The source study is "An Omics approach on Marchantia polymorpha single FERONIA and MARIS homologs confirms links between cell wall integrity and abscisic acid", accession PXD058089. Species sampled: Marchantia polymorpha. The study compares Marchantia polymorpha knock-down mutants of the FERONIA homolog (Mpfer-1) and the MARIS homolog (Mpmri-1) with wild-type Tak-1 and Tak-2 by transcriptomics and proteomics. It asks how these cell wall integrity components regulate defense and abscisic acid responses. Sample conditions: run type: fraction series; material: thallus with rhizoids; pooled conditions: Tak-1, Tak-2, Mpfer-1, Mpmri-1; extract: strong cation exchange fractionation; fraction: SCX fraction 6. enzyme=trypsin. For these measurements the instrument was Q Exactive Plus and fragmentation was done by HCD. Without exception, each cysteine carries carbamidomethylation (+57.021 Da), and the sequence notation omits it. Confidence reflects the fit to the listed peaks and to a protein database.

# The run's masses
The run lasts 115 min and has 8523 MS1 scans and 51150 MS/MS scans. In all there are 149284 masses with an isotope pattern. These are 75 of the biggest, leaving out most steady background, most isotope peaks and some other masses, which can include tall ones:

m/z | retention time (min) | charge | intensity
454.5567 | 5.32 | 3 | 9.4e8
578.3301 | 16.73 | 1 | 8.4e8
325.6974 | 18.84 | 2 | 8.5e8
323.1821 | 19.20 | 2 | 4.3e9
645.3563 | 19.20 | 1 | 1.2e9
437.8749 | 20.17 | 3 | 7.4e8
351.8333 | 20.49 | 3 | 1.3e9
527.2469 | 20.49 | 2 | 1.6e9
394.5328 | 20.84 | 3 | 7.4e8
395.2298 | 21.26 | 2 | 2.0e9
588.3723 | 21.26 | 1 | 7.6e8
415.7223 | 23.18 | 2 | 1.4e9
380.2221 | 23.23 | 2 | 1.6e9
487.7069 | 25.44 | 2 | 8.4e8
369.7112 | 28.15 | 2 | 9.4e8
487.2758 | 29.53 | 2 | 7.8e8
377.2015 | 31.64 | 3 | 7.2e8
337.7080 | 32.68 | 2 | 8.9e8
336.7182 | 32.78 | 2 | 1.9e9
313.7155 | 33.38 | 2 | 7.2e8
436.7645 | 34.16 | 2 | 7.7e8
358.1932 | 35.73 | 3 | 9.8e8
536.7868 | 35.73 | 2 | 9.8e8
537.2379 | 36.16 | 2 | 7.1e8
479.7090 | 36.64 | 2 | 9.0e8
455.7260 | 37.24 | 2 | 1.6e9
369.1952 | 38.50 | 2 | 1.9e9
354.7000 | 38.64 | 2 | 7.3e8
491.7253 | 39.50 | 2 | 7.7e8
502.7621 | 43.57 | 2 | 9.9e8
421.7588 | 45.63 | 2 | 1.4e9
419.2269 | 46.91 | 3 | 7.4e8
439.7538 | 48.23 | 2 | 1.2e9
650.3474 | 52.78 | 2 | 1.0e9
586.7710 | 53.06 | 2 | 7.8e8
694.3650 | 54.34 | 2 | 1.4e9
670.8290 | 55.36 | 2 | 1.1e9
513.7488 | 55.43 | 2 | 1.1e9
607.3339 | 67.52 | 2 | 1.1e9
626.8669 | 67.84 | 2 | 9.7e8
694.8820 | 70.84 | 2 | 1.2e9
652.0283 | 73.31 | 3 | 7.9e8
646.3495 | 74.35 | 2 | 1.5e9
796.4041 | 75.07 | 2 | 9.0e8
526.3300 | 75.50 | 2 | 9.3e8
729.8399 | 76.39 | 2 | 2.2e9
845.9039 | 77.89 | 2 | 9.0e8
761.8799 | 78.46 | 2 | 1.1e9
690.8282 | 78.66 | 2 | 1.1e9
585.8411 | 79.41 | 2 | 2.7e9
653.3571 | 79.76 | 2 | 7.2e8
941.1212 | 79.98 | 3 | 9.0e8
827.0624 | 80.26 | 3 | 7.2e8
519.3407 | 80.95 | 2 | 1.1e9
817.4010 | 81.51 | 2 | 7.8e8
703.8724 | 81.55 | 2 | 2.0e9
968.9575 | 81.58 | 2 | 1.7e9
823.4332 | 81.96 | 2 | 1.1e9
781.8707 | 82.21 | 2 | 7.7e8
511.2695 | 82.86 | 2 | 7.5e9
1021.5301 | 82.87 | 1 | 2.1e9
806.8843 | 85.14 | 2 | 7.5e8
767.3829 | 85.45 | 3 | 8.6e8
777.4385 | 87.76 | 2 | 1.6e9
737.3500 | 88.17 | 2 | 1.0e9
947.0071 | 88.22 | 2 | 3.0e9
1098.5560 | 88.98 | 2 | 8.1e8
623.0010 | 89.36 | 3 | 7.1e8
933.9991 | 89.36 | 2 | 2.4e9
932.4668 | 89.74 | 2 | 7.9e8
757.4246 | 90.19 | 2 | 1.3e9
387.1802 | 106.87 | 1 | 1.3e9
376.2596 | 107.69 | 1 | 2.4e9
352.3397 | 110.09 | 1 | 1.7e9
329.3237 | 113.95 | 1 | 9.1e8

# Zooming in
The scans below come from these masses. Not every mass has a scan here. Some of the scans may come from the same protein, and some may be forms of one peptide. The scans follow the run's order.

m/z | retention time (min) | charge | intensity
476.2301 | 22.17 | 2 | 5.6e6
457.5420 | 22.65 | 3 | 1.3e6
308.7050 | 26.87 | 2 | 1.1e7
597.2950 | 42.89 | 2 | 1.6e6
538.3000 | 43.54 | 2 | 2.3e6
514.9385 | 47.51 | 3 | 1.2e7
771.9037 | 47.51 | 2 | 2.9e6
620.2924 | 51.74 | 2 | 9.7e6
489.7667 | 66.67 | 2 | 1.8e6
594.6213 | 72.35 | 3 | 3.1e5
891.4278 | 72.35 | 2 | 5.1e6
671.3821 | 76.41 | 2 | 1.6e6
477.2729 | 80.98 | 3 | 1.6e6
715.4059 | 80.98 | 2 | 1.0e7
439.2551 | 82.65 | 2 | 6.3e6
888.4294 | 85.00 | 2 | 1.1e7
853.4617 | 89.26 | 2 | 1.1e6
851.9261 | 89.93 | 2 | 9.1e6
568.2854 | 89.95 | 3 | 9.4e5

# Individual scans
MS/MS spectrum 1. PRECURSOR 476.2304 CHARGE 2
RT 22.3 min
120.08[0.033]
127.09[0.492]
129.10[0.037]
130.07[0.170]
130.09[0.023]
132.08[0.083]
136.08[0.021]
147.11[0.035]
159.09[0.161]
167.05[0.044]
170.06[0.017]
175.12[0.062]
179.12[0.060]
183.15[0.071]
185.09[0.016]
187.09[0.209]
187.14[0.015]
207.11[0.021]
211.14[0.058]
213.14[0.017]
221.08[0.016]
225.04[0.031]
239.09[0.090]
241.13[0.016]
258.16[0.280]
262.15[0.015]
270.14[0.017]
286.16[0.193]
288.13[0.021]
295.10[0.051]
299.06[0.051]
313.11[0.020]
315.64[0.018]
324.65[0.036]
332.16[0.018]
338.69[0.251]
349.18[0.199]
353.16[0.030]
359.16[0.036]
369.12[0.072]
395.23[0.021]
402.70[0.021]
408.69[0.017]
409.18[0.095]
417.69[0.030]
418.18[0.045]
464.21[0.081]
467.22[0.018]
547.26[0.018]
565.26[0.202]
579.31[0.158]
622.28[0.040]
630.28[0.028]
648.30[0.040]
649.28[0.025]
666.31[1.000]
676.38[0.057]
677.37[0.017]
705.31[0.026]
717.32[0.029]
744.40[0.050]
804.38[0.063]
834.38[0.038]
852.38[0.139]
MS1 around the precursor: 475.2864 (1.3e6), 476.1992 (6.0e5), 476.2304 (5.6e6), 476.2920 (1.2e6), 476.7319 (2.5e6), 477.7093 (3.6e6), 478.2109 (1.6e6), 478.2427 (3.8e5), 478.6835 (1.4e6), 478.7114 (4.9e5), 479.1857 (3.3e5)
Suggested sequence: VWTTDSSR
Reliability: almost certain
Annotated peaks: 159.09 W immonium, 175.12 y1, 258.16 a2, 262.15 y2, 286.16 b2, 288.13 int WT, 324.65 y6-18^2, 332.16 y3-17, 349.18 y3, 417.69 y7-18^2, 418.18 y7-17^2, 464.21 y4, 467.22 p-18^2, 565.26 y5, 648.30 y6-18, 649.28 y6-17, 666.31 y6, 834.38 y7-18, 852.38 y7

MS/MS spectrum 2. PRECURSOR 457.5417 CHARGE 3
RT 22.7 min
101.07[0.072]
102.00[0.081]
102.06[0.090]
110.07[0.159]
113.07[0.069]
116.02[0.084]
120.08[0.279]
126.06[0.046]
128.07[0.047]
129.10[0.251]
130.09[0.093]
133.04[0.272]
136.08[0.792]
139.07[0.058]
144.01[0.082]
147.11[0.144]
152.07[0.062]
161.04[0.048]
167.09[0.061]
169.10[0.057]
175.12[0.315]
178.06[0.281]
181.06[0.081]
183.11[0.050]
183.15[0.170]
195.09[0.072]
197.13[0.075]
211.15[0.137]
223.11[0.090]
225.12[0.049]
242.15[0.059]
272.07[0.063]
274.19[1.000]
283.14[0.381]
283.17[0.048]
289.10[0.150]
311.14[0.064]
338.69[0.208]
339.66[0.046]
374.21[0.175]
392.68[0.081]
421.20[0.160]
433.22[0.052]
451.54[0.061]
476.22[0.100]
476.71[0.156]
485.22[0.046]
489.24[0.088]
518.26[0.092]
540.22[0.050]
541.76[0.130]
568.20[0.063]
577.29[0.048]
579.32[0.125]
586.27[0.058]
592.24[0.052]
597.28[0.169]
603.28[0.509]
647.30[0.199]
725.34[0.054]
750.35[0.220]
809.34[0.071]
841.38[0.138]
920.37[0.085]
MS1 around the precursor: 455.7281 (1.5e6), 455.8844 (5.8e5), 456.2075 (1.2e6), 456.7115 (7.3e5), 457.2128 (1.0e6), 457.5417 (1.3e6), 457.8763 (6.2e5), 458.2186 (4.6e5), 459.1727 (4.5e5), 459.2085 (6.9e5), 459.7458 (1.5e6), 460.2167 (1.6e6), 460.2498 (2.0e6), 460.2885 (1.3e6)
Suggested sequence: CQLQGHEEDVR
Reliability: almost certain
Annotated peaks: 101.07 Q immonium, 102.06 E immonium, 110.07 H immonium, 133.04 a1, 175.12 y1, 272.07 b2-17, 274.19 y2, 289.10 b2, 392.68 y6^2, 421.20 y7^2, 451.54 p-18^3, 476.22 y8-18^2, 476.71 y8-17^2, 485.22 y8^2, 518.26 y4, 540.22 b9-18^2, 541.76 y9^2, 597.28 y10-17^2, 647.30 y5, 841.38 y7

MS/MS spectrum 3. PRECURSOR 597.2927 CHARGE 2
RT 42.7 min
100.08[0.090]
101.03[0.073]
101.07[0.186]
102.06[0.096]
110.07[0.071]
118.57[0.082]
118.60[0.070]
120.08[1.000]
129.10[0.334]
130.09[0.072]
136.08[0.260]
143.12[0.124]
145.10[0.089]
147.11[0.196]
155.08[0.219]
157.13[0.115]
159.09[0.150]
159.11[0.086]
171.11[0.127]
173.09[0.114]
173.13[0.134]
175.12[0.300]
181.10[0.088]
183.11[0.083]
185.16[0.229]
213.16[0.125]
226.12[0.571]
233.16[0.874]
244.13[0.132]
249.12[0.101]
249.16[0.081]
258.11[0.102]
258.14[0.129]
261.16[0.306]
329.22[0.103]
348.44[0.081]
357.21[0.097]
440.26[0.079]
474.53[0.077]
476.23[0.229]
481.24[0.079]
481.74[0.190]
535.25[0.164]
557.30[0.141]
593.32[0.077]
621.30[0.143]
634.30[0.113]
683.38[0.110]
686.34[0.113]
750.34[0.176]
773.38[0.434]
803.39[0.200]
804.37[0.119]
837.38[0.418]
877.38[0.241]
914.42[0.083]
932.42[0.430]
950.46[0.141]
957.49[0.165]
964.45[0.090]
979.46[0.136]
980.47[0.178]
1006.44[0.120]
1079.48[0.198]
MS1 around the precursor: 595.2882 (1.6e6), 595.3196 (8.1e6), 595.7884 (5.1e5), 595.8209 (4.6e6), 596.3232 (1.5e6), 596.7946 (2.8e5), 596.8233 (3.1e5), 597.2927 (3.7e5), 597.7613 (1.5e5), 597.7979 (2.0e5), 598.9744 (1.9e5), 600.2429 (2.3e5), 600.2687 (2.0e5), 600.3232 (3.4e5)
Suggested sequence: ATALSEGELM[Oxidation]R
Reliability: almost certain
Annotated peaks: 102.06 E immonium, 145.10 a2, 155.08 b2-18, 173.09 b2, 175.12 y1, 226.12 b3-18, 244.13 b3, 329.22 a4, 357.21 b4, 557.30 y5-64, 621.30 y5, 686.34 y6-64, 750.34 y6, 773.38 y7-64, 837.38 y7, 950.46 y8

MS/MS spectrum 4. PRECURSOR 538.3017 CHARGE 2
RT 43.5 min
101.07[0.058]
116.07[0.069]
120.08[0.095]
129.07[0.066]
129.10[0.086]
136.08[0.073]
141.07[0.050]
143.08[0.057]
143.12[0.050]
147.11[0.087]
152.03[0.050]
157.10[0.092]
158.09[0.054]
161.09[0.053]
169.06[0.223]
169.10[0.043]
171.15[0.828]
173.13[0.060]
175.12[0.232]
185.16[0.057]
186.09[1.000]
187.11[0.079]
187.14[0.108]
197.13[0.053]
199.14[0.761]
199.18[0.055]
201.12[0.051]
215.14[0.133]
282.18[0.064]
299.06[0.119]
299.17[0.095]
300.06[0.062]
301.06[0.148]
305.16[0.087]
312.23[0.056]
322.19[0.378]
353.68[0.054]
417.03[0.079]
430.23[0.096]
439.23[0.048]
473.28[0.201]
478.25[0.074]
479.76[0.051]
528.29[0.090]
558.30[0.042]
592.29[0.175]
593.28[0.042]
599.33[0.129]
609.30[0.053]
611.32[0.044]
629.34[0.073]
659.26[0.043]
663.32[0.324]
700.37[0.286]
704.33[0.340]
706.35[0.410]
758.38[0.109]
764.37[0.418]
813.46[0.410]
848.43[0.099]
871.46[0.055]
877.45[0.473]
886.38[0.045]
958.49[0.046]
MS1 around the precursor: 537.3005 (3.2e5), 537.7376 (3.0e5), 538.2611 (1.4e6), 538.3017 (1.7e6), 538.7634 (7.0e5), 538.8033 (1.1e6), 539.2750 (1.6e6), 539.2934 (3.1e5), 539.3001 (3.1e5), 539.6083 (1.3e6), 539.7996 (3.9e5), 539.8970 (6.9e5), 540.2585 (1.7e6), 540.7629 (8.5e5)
Suggested sequence: VVLTANGVM[Oxidation]R
Reliability: almost certain
Annotated peaks: 158.09 y1-17, 171.15 a2, 175.12 y1, 199.14 b2, 312.23 b3, 430.23 y8-18^2, 439.23 y8^2, 478.25 y4, 479.76 y9-18^2, 528.29 y5-64, 592.29 y5, 599.33 y6-64, 663.32 y6, 700.37 y7-64, 764.37 y7, 813.46 y8-64, 877.45 y8

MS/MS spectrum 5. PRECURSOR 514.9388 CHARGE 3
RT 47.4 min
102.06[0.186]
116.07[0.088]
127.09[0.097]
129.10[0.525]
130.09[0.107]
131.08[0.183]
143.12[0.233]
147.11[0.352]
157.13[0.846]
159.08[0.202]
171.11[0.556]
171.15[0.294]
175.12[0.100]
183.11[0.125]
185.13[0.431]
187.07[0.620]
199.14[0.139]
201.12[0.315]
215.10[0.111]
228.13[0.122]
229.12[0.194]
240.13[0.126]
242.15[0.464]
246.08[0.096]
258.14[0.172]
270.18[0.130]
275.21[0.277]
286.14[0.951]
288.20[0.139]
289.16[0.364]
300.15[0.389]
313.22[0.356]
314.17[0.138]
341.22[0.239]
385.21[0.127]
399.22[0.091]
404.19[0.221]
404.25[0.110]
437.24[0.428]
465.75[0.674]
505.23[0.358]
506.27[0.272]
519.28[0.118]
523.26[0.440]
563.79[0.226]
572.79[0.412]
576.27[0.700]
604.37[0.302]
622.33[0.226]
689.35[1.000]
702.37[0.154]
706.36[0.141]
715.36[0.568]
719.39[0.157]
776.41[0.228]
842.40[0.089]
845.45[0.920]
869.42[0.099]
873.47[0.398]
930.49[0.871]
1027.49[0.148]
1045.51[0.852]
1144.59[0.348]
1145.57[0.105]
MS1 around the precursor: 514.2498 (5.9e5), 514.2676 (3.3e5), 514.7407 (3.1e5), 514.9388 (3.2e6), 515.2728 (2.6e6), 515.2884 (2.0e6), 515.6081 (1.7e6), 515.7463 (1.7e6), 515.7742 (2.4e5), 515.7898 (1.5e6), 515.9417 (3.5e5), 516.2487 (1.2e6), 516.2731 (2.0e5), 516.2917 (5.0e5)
Suggested sequence: IGEVVDGPGDSLEKK
Reliability: almost certain
Annotated peaks: 102.06 E immonium, 129.10 y1-18, 130.09 y1-17, 143.12 a2, 147.11 y1, 159.08 int GE-28, 171.11 b2, 171.15 int VV-28, 183.11 int SL-18, 187.07 int GE, 199.14 int VV, 201.12 int SL, 215.10 int VD, 229.12 int EV, 240.13 int EK-18, 258.14 int EK, 275.21 y2, 286.14 int GEV, 300.15 b3, 314.17 int VVD, 385.21 int GEVV, 399.22 b4, 404.25 y3, 437.24 y8^2, 465.75 y9^2, 523.26 y10^2, 563.79 y11-18^2, 572.79 y11^2, 604.37 y5, 622.33 y12^2, 702.37 y6-17, 706.36 y14-18^2, 715.36 y14^2, 719.39 y6, 776.41 y7, 873.47 y8, 930.49 y9, 1027.49 y10-18, 1045.51 y10, 1144.59 y11

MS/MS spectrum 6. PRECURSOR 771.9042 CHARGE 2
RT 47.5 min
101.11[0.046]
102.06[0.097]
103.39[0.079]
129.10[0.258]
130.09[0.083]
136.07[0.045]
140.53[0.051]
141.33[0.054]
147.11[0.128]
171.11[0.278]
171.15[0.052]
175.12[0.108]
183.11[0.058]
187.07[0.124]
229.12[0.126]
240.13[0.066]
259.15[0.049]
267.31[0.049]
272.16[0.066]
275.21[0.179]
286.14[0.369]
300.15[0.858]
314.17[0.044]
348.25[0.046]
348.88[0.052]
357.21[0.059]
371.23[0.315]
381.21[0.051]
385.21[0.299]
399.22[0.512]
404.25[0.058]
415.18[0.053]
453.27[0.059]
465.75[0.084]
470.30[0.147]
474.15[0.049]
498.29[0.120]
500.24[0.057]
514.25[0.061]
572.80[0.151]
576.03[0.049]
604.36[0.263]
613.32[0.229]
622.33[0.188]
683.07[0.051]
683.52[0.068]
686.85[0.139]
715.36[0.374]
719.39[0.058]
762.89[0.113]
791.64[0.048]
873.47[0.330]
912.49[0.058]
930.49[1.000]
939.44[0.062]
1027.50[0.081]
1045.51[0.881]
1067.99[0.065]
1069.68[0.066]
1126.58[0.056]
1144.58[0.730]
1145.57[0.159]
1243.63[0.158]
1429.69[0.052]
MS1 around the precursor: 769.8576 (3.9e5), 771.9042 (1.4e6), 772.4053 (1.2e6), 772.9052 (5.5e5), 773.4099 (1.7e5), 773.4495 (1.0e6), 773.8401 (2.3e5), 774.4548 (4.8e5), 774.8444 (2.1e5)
Same neutral mass as scan 5, at another charge and at about the same time. The peaks in common include that scan's y8, y9, y9^2, y10, y11, y11^2, y12^2 and y14^2.
Suggested sequence: IGEVVDGPGDSLEKK
Reliability: almost certain
Annotated peaks: 102.06 E immonium, 129.10 y1-18, 130.09 y1-17, 147.11 y1, 171.11 b2, 187.07 int GE, 229.12 int EV, 272.16 a3, 275.21 y2, 286.14 int GEV, 300.15 b3, 314.17 int VVD, 371.23 a4, 381.21 b4-18, 385.21 int GEVV, 399.22 b4, 404.25 y3, 465.75 y9^2, 470.30 a5, 498.29 b5, 514.25 y10-18^2, 572.80 y11^2, 604.36 y5, 613.32 b6, 622.33 y12^2, 686.85 y13^2, 715.36 y14^2, 719.39 y6, 762.89 p-18^2, 873.47 y8, 930.49 y9, 939.44 b10, 1027.50 y10-18, 1045.51 y10, 1126.58 y11-18, 1144.58 y11

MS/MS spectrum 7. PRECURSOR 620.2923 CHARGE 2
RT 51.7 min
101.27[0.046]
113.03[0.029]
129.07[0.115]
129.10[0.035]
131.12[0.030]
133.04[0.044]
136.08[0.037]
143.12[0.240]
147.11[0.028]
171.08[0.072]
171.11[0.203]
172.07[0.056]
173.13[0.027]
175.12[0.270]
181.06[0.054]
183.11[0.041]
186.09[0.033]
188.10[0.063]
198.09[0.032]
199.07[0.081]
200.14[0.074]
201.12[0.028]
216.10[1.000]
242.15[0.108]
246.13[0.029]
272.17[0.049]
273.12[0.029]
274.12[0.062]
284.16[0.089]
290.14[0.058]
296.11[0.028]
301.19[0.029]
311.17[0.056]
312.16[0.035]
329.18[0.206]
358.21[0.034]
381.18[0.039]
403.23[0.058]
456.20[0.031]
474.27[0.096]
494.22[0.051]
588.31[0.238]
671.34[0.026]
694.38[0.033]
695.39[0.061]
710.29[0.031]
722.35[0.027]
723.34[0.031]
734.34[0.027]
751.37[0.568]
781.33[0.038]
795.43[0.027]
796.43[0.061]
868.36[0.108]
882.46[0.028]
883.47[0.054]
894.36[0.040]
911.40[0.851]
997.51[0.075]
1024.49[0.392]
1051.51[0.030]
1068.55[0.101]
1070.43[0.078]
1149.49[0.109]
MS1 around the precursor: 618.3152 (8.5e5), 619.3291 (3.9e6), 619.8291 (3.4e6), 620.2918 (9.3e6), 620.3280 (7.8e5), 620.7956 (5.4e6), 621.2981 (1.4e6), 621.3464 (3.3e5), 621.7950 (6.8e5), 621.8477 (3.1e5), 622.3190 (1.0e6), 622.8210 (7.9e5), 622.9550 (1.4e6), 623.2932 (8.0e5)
Suggested sequence: TNICYNALDR
Reliability: almost certain
Annotated peaks: 133.04 C(cam) immonium, 136.08 Y immonium, 175.12 y1, 186.09 int NA, 188.10 a2, 198.09 b2-18, 199.07 b2-17, 216.10 b2, 246.13 int IC-28, 273.12 y2-17, 274.12 int IC, 290.14 y2, 301.19 a3, 311.17 b3-18, 312.16 b3-17, 329.18 b3, 403.23 y3, 456.20 y7^2, 474.27 y4, 588.31 y5, 751.37 y6, 911.40 y7, 1024.49 y8
Likely interfering peptide: AVAMSATDGMMR, charge 2, m/z 620.77; its peaks: 171.11 b2, 242.15 b3, 494.22 y4, 710.29 y6, 781.33 y7, 868.36 y8

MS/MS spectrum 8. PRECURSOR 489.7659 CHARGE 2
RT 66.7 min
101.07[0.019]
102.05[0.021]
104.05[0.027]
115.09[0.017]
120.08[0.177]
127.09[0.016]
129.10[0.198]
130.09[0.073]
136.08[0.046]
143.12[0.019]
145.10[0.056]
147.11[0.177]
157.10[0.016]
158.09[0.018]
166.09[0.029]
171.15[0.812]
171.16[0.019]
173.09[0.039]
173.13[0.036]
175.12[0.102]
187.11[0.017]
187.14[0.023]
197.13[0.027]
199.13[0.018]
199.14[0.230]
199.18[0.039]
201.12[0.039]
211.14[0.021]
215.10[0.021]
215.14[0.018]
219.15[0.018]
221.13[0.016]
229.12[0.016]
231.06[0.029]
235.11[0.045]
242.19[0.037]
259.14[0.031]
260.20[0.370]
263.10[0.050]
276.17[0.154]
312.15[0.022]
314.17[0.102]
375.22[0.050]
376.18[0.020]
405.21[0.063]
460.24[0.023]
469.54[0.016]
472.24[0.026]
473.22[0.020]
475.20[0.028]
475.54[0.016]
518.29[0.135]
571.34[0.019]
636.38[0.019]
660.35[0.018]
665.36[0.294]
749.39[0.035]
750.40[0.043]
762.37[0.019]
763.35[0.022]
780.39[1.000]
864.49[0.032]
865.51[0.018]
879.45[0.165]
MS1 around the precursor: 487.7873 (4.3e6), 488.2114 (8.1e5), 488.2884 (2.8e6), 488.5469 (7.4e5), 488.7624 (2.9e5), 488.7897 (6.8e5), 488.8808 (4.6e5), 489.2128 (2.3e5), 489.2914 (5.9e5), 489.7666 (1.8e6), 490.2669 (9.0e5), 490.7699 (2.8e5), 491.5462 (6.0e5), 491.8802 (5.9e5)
Suggested sequence: VVDFLETR
Reliability: almost certain
Annotated peaks: 102.05 E immonium, 120.08 F immonium, 158.09 y1-17, 171.15 a2, 175.12 y1, 187.11 int VD-28, 199.14 b2, 215.10 int VD, 235.11 int DF-28, 259.14 y2-17, 263.10 int DF, 276.17 y2, 314.17 b3, 376.18 int DFL, 405.21 y3, 518.29 y4, 665.36 y5, 762.37 y6-18, 763.35 y6-17, 780.39 y6, 879.45 y7

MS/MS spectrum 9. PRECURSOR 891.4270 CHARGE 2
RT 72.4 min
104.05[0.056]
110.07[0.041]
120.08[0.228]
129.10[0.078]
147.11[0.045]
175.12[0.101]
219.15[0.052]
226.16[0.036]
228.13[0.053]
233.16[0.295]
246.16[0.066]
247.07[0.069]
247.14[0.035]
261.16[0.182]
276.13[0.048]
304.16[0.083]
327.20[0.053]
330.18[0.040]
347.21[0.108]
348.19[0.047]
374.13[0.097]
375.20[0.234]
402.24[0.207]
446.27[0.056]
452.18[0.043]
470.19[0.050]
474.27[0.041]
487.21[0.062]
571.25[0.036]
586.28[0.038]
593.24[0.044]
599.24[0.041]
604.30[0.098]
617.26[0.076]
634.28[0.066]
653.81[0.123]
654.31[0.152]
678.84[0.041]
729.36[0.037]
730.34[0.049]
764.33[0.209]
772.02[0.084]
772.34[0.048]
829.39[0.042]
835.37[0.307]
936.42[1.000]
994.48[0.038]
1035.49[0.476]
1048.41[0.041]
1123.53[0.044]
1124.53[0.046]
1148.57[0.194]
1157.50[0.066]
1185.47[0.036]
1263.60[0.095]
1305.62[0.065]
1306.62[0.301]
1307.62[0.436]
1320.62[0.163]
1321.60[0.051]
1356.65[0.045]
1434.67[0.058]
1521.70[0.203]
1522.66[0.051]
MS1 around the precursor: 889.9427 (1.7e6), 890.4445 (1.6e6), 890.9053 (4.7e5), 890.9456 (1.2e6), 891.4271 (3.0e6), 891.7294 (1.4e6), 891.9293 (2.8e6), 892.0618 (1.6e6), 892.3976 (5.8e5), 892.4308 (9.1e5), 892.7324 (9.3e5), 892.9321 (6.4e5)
Suggested sequence: FLSNGDLVTACSDGVAR
Reliability: almost certain
Annotated peaks: 120.08 F immonium, 175.12 y1, 228.13 int GVA, 233.16 a2, 246.16 y2, 261.16 b2, 330.18 b3-18, 348.19 b3, 374.13 int SNGD, 402.24 y4, 604.30 y6, 617.26 b6-17, 634.28 b6, 729.36 b7-18, 730.34 b7-17, 764.33 y7, 835.37 y8, 936.42 y9, 1035.49 y10, 1148.57 y11, 1263.60 y12, 1320.62 y13, 1434.67 y14, 1521.70 y15
Likely interfering peptide: VFGAVPGSEEASTLEASK, charge 2, m/z 889.94; its peaks: 147.11 y1, 247.14 b2, 304.16 b3, 375.20 b4, 474.27 b5, 1305.62 y13

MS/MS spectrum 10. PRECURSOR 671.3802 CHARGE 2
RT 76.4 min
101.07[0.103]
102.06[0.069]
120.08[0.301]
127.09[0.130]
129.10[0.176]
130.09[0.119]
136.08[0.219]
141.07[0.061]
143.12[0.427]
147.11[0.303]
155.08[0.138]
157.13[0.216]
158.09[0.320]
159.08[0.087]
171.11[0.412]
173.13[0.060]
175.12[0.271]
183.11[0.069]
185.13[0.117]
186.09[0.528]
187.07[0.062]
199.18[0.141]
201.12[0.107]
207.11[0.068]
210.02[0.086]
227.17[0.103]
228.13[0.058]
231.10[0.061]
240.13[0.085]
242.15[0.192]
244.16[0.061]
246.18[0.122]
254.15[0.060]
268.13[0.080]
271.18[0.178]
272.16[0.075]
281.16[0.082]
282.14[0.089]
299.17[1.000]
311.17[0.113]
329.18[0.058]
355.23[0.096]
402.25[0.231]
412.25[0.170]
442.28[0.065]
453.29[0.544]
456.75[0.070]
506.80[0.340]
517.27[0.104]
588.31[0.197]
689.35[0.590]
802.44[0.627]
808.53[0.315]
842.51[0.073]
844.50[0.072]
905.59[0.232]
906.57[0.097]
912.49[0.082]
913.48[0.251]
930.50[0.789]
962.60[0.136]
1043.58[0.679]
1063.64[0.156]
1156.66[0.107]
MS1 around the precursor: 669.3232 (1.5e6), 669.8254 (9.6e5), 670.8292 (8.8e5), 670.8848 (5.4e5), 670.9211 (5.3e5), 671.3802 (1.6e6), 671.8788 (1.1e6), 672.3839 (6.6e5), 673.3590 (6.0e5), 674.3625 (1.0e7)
Suggested sequence: NALLQLTADQVR
Reliability: almost certain
Annotated peaks: 101.07 Q immonium, 157.13 int AL-28, 158.09 a2, 159.08 int AD-28, 175.12 y1, 185.13 int AL, 186.09 b2, 187.07 int AD, 199.18 int LL-28, 227.17 int LL, 228.13 int QV, 242.15 int LQ, 271.18 a3, 281.16 b3-18, 282.14 b3-17, 299.17 b3, 355.23 int LLQ, 402.25 y3, 412.25 b4, 456.75 y8-18^2, 517.27 y4, 588.31 y5, 689.35 y6, 802.44 y7, 912.49 y8-18, 913.48 y8-17, 930.50 y8, 1043.58 y9, 1156.66 y10

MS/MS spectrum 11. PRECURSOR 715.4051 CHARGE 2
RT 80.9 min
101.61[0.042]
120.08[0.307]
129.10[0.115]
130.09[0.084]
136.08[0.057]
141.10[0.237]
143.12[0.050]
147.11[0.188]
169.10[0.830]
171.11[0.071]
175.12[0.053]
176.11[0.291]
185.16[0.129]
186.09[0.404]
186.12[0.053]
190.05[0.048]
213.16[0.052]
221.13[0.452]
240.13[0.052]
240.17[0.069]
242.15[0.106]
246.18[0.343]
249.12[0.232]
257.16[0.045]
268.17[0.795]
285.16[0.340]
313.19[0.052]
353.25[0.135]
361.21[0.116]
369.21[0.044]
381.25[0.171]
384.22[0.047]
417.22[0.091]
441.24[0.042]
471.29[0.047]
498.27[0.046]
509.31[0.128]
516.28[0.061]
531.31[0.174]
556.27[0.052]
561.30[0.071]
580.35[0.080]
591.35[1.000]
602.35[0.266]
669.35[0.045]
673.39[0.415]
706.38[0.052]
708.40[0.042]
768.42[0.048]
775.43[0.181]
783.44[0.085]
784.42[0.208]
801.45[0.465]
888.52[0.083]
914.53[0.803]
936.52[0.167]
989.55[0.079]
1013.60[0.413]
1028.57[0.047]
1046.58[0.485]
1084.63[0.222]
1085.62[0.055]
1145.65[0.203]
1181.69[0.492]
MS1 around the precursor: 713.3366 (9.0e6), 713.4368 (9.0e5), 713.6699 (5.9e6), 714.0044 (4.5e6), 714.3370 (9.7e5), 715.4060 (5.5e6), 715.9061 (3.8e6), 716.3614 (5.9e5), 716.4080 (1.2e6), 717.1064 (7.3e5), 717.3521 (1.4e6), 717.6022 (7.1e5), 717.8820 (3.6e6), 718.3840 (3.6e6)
Suggested sequence: FTPAVIQAAGLDVK
Reliability: almost certain
Annotated peaks: 120.08 F immonium, 129.10 y1-18, 130.09 y1-17, 141.10 int PA-28, 143.12 int AV-28, 147.11 y1, 169.10 int PA, 171.11 int AV, 185.16 int VI-28, 213.16 int VI, 221.13 a2, 242.15 int IQ, 246.18 y2, 249.12 b2, 268.17 int PAV, 313.19 int IQA, 361.21 y3, 369.21 int TPAV, 381.25 int PAVI, 417.22 b4, 498.27 b5-18, 509.31 int PAVIQ, 516.28 b5, 531.31 y5, 580.35 int PAVIQA, 591.35 y12^2, 602.35 y6, 673.39 y7, 783.44 y8-18, 784.42 y8-17, 801.45 y8, 914.53 y9, 1013.60 y10, 1084.63 y11, 1181.69 y12
Likely interfering peptide: ANVVGTLTLADVTR, charge 2, m/z 715.40; its peaks: 175.12 y1, 186.09 b2, 285.16 b3, 384.22 b4, 441.24 b5, 561.30 y5, 775.43 y7, 1046.58 y10, 1145.65 y11

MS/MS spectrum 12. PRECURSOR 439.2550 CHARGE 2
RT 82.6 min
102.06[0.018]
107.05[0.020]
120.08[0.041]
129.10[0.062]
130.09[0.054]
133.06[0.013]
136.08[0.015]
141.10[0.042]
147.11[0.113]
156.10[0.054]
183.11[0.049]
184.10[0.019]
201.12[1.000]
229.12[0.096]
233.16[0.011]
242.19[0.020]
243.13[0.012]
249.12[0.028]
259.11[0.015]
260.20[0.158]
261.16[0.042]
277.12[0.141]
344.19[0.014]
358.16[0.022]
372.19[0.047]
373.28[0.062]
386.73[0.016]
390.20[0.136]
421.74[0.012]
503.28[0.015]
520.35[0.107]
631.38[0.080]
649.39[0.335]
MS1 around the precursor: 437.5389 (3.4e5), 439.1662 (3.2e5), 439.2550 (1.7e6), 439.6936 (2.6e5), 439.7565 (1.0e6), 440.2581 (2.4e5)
Suggested sequence: DIEFLLK
Reliability: almost certain
Annotated peaks: 102.06 E immonium, 120.08 F immonium, 129.10 y1-18, 130.09 y1-17, 147.11 y1, 201.12 a2, 229.12 b2, 233.16 int FL-28, 242.19 y2-18, 243.13 int IE, 249.12 int EF-28, 259.11 int EF-18, 260.20 y2, 261.16 int FL, 277.12 int EF, 358.16 b3, 372.19 int IEF-18, 373.28 y3, 390.20 int IEF, 503.28 int IEFL, 520.35 y4, 631.38 y5-18, 649.39 y5

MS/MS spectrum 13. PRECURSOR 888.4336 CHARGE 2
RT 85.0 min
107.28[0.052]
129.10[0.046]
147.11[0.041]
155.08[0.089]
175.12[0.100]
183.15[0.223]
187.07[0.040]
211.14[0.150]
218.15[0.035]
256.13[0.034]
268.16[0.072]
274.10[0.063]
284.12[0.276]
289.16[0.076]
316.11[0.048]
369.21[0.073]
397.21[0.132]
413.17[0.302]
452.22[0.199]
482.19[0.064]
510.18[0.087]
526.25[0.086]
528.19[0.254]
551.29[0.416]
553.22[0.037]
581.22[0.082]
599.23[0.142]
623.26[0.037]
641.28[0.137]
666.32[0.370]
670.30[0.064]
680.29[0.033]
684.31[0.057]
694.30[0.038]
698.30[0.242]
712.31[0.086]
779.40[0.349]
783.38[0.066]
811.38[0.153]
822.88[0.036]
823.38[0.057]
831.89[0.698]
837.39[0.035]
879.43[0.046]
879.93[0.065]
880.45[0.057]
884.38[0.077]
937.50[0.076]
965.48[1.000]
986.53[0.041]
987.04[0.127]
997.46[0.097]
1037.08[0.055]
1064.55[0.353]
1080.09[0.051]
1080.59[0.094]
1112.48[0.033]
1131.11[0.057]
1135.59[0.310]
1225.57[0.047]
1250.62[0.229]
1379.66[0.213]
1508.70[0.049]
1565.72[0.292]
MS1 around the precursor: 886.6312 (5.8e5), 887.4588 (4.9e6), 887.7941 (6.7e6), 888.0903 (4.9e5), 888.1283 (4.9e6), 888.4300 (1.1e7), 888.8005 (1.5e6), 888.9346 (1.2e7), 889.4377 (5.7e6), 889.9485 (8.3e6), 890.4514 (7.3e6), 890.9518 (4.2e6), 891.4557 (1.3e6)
Suggested sequence: LPGEEDAVWIDVYNR
Reliability: almost certain
Annotated peaks: 155.08 int PG, 175.12 y1, 183.15 a2, 187.07 int GE, 211.14 b2, 268.16 b3, 284.12 int PGE, 289.16 y2, 316.11 int GEE, 369.21 a4, 397.21 b4, 413.17 int PGEE, 452.22 y3, 526.25 b5, 528.19 int PGEED, 551.29 y4, 599.23 int PGEEDA, 623.26 b6-18, 641.28 b6, 666.32 y5, 684.31 a7, 694.30 b7-18, 712.31 b7, 779.40 y6, 783.38 a8, 811.38 b8, 822.88 y14-18^2, 823.38 y14-17^2, 831.89 y14^2, 879.43 p-18^2, 879.93 p-18^2+i, 965.48 y7, 997.46 b9, 1064.55 y8, 1135.59 y9, 1225.57 b11, 1250.62 y10, 1379.66 y11, 1508.70 y12, 1565.72 y13

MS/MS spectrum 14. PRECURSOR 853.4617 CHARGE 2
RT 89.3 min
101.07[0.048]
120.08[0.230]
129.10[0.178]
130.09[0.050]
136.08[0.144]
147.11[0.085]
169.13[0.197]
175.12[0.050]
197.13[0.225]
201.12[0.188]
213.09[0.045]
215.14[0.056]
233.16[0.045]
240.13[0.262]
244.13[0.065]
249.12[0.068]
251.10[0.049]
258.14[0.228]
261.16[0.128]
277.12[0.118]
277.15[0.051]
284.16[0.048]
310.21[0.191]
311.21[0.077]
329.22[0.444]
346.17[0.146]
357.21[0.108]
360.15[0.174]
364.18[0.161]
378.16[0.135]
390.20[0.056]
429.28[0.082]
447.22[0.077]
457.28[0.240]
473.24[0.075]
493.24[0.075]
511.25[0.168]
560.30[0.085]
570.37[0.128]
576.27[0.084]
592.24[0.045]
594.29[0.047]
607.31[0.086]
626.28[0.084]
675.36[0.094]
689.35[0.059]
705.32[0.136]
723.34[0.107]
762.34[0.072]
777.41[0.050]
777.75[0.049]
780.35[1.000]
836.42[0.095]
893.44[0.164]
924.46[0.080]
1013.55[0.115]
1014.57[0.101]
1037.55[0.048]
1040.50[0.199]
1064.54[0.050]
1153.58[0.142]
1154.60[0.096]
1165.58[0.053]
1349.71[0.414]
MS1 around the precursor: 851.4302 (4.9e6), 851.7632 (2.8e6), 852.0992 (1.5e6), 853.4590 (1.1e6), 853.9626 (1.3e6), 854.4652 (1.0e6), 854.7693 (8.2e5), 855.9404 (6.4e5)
Suggested sequence: LSGVPVLFIPGN[Deamidated]GGSYK
Reliability: almost certain
Annotated peaks: 120.08 F immonium, 129.10 y1-18, 130.09 y1-17, 136.08 Y immonium, 147.11 y1, 169.13 int VP-28, 197.13 int VP, 201.12 b2, 233.16 int LF-28, 240.13 b3-18, 244.13 int SGV, 251.10 int SY, 258.14 b3, 261.16 int LF, 310.21 int PVL, 329.22 a4, 357.21 b4, 447.22 y9^2, 457.28 int PVLF, 493.24 y5-18, 511.25 y5, 570.37 int PVLFI, 626.28 y6, 675.36 y13^2, 762.34 y8-18, 780.35 y8, 893.44 y9, 1040.50 y10, 1153.58 y11, 1349.71 y13

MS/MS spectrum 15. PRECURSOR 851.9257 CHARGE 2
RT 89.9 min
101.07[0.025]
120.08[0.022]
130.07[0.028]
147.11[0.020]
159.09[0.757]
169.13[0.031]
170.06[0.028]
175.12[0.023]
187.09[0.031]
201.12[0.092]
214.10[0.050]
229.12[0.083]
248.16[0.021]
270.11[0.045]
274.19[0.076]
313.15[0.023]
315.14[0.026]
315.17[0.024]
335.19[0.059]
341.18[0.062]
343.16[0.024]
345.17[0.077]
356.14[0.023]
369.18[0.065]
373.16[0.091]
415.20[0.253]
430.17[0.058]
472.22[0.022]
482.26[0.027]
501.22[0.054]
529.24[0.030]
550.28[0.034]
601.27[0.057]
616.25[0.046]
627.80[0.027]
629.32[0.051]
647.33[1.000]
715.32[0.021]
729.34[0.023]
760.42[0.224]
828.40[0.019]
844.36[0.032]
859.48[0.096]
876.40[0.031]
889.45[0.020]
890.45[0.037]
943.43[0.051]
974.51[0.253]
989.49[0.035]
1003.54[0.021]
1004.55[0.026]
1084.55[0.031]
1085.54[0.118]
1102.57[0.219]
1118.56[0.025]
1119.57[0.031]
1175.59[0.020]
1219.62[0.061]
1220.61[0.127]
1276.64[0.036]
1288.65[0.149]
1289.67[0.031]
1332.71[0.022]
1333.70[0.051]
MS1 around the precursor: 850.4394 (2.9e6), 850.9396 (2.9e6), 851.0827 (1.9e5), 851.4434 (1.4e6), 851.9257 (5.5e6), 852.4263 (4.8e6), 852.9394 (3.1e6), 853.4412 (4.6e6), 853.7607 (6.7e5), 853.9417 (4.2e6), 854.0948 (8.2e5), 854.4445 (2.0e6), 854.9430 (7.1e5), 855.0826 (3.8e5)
Suggested sequence: DIWWQDVIPSQSTK
Reliability: almost certain
Annotated peaks: 101.07 Q immonium, 147.11 y1, 159.09 W immonium, 201.12 a2, 229.12 b2, 248.16 y2, 313.15 int PSQ, 315.14 int WQ, 335.19 y3, 343.16 int QDV, 345.17 int WW-28, 373.16 int WW, 415.20 b3, 430.17 int WQD, 501.22 int WWQ, 529.24 int WQDV, 550.28 y5, 601.27 b4, 616.25 int WWQD, 629.32 y6-18, 647.33 y6, 729.34 b5, 760.42 y7, 844.36 b6, 859.48 y8, 943.43 b7, 974.51 y9, 1084.55 y10-18, 1085.54 y10-17, 1102.57 y10, 1288.65 y11

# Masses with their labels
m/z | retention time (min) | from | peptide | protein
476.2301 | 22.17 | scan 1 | VWTTDSSR | Phospholipase A-2-activating protein (A0A2R6W862)
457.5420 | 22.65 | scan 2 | CQLQGHEEDVR | Phospholipase A-2-activating protein (A0A2R6W862)
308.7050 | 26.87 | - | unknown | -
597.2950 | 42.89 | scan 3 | ATALSEGELM[Oxidation]R | Phospholipase A-2-activating protein (A0A2R6W862)
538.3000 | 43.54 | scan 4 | VVLTANGVM[Oxidation]R | acetate--CoA ligase (A0A176WHU6)
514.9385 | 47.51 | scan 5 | IGEVVDGPGDSLEKK | Phospholipase A-2-activating protein (A0A2R6W862)
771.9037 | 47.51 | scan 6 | IGEVVDGPGDSLEKK | Phospholipase A-2-activating protein (A0A2R6W862)
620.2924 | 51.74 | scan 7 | TNICYNALDR | acetate--CoA ligase (A0A176WHU6)
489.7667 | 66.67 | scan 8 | VVDFLETR | GAF domain-containing protein (A0A2R6WG87)
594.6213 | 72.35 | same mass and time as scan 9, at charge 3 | FLSNGDLVTACSDGVAR | Phospholipase A-2-activating protein (A0A2R6W862)
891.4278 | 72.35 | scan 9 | FLSNGDLVTACSDGVAR | Phospholipase A-2-activating protein (A0A2R6W862)
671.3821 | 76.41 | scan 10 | NALLQLTADQVR | GAF domain-containing protein (A0A2R6WG87)
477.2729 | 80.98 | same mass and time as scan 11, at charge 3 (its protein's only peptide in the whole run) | FTPAVIQAAGLDVK | Sugar phosphate transporter domain-containing protein (A0A2R6WJS8) (rests on one peptide)
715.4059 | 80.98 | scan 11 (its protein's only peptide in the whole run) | FTPAVIQAAGLDVK | Sugar phosphate transporter domain-containing protein (A0A2R6WJS8) (rests on one peptide)
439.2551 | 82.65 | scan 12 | DIEFLLK | Phospholipase A-2-activating protein (A0A2R6W862)
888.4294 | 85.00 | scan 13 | LPGEEDAVWIDVYNR | clpP
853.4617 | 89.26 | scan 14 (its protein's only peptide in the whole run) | LSGVPVLFIPGN[Deamidated]GGSYK | GPI inositol-deacylase (A0A176WQM6) (rests on one peptide)
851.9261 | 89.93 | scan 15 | DIWWQDVIPSQSTK | acetate--CoA ligase (A0A176WHU6)
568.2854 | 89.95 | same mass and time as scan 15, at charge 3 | DIWWQDVIPSQSTK | acetate--CoA ligase (A0A176WHU6)

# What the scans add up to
- Scans 1, 2, 3, 5, 6, 9 and 12: 6 peptides of Phospholipase A-2-activating protein (MARPO_0131s0025, A0A2R6W862). These scans cover residues 12-22, 275-299, 371-385, 529-539 and 759-765 of its 779 residues.
- Scans 4, 7 and 15: 3 peptides of acetate--CoA ligase (AXG93_1793s1250, A0A176WHU6). These scans cover residues 257-266, 365-374 and 423-436 of its 836 residues.
- Scans 8 and 10: 2 peptides of GAF domain-containing protein (MARPO_0094s0043, A0A2R6WG87). These scans cover residues 9-16 and 23-34 of its 150 residues.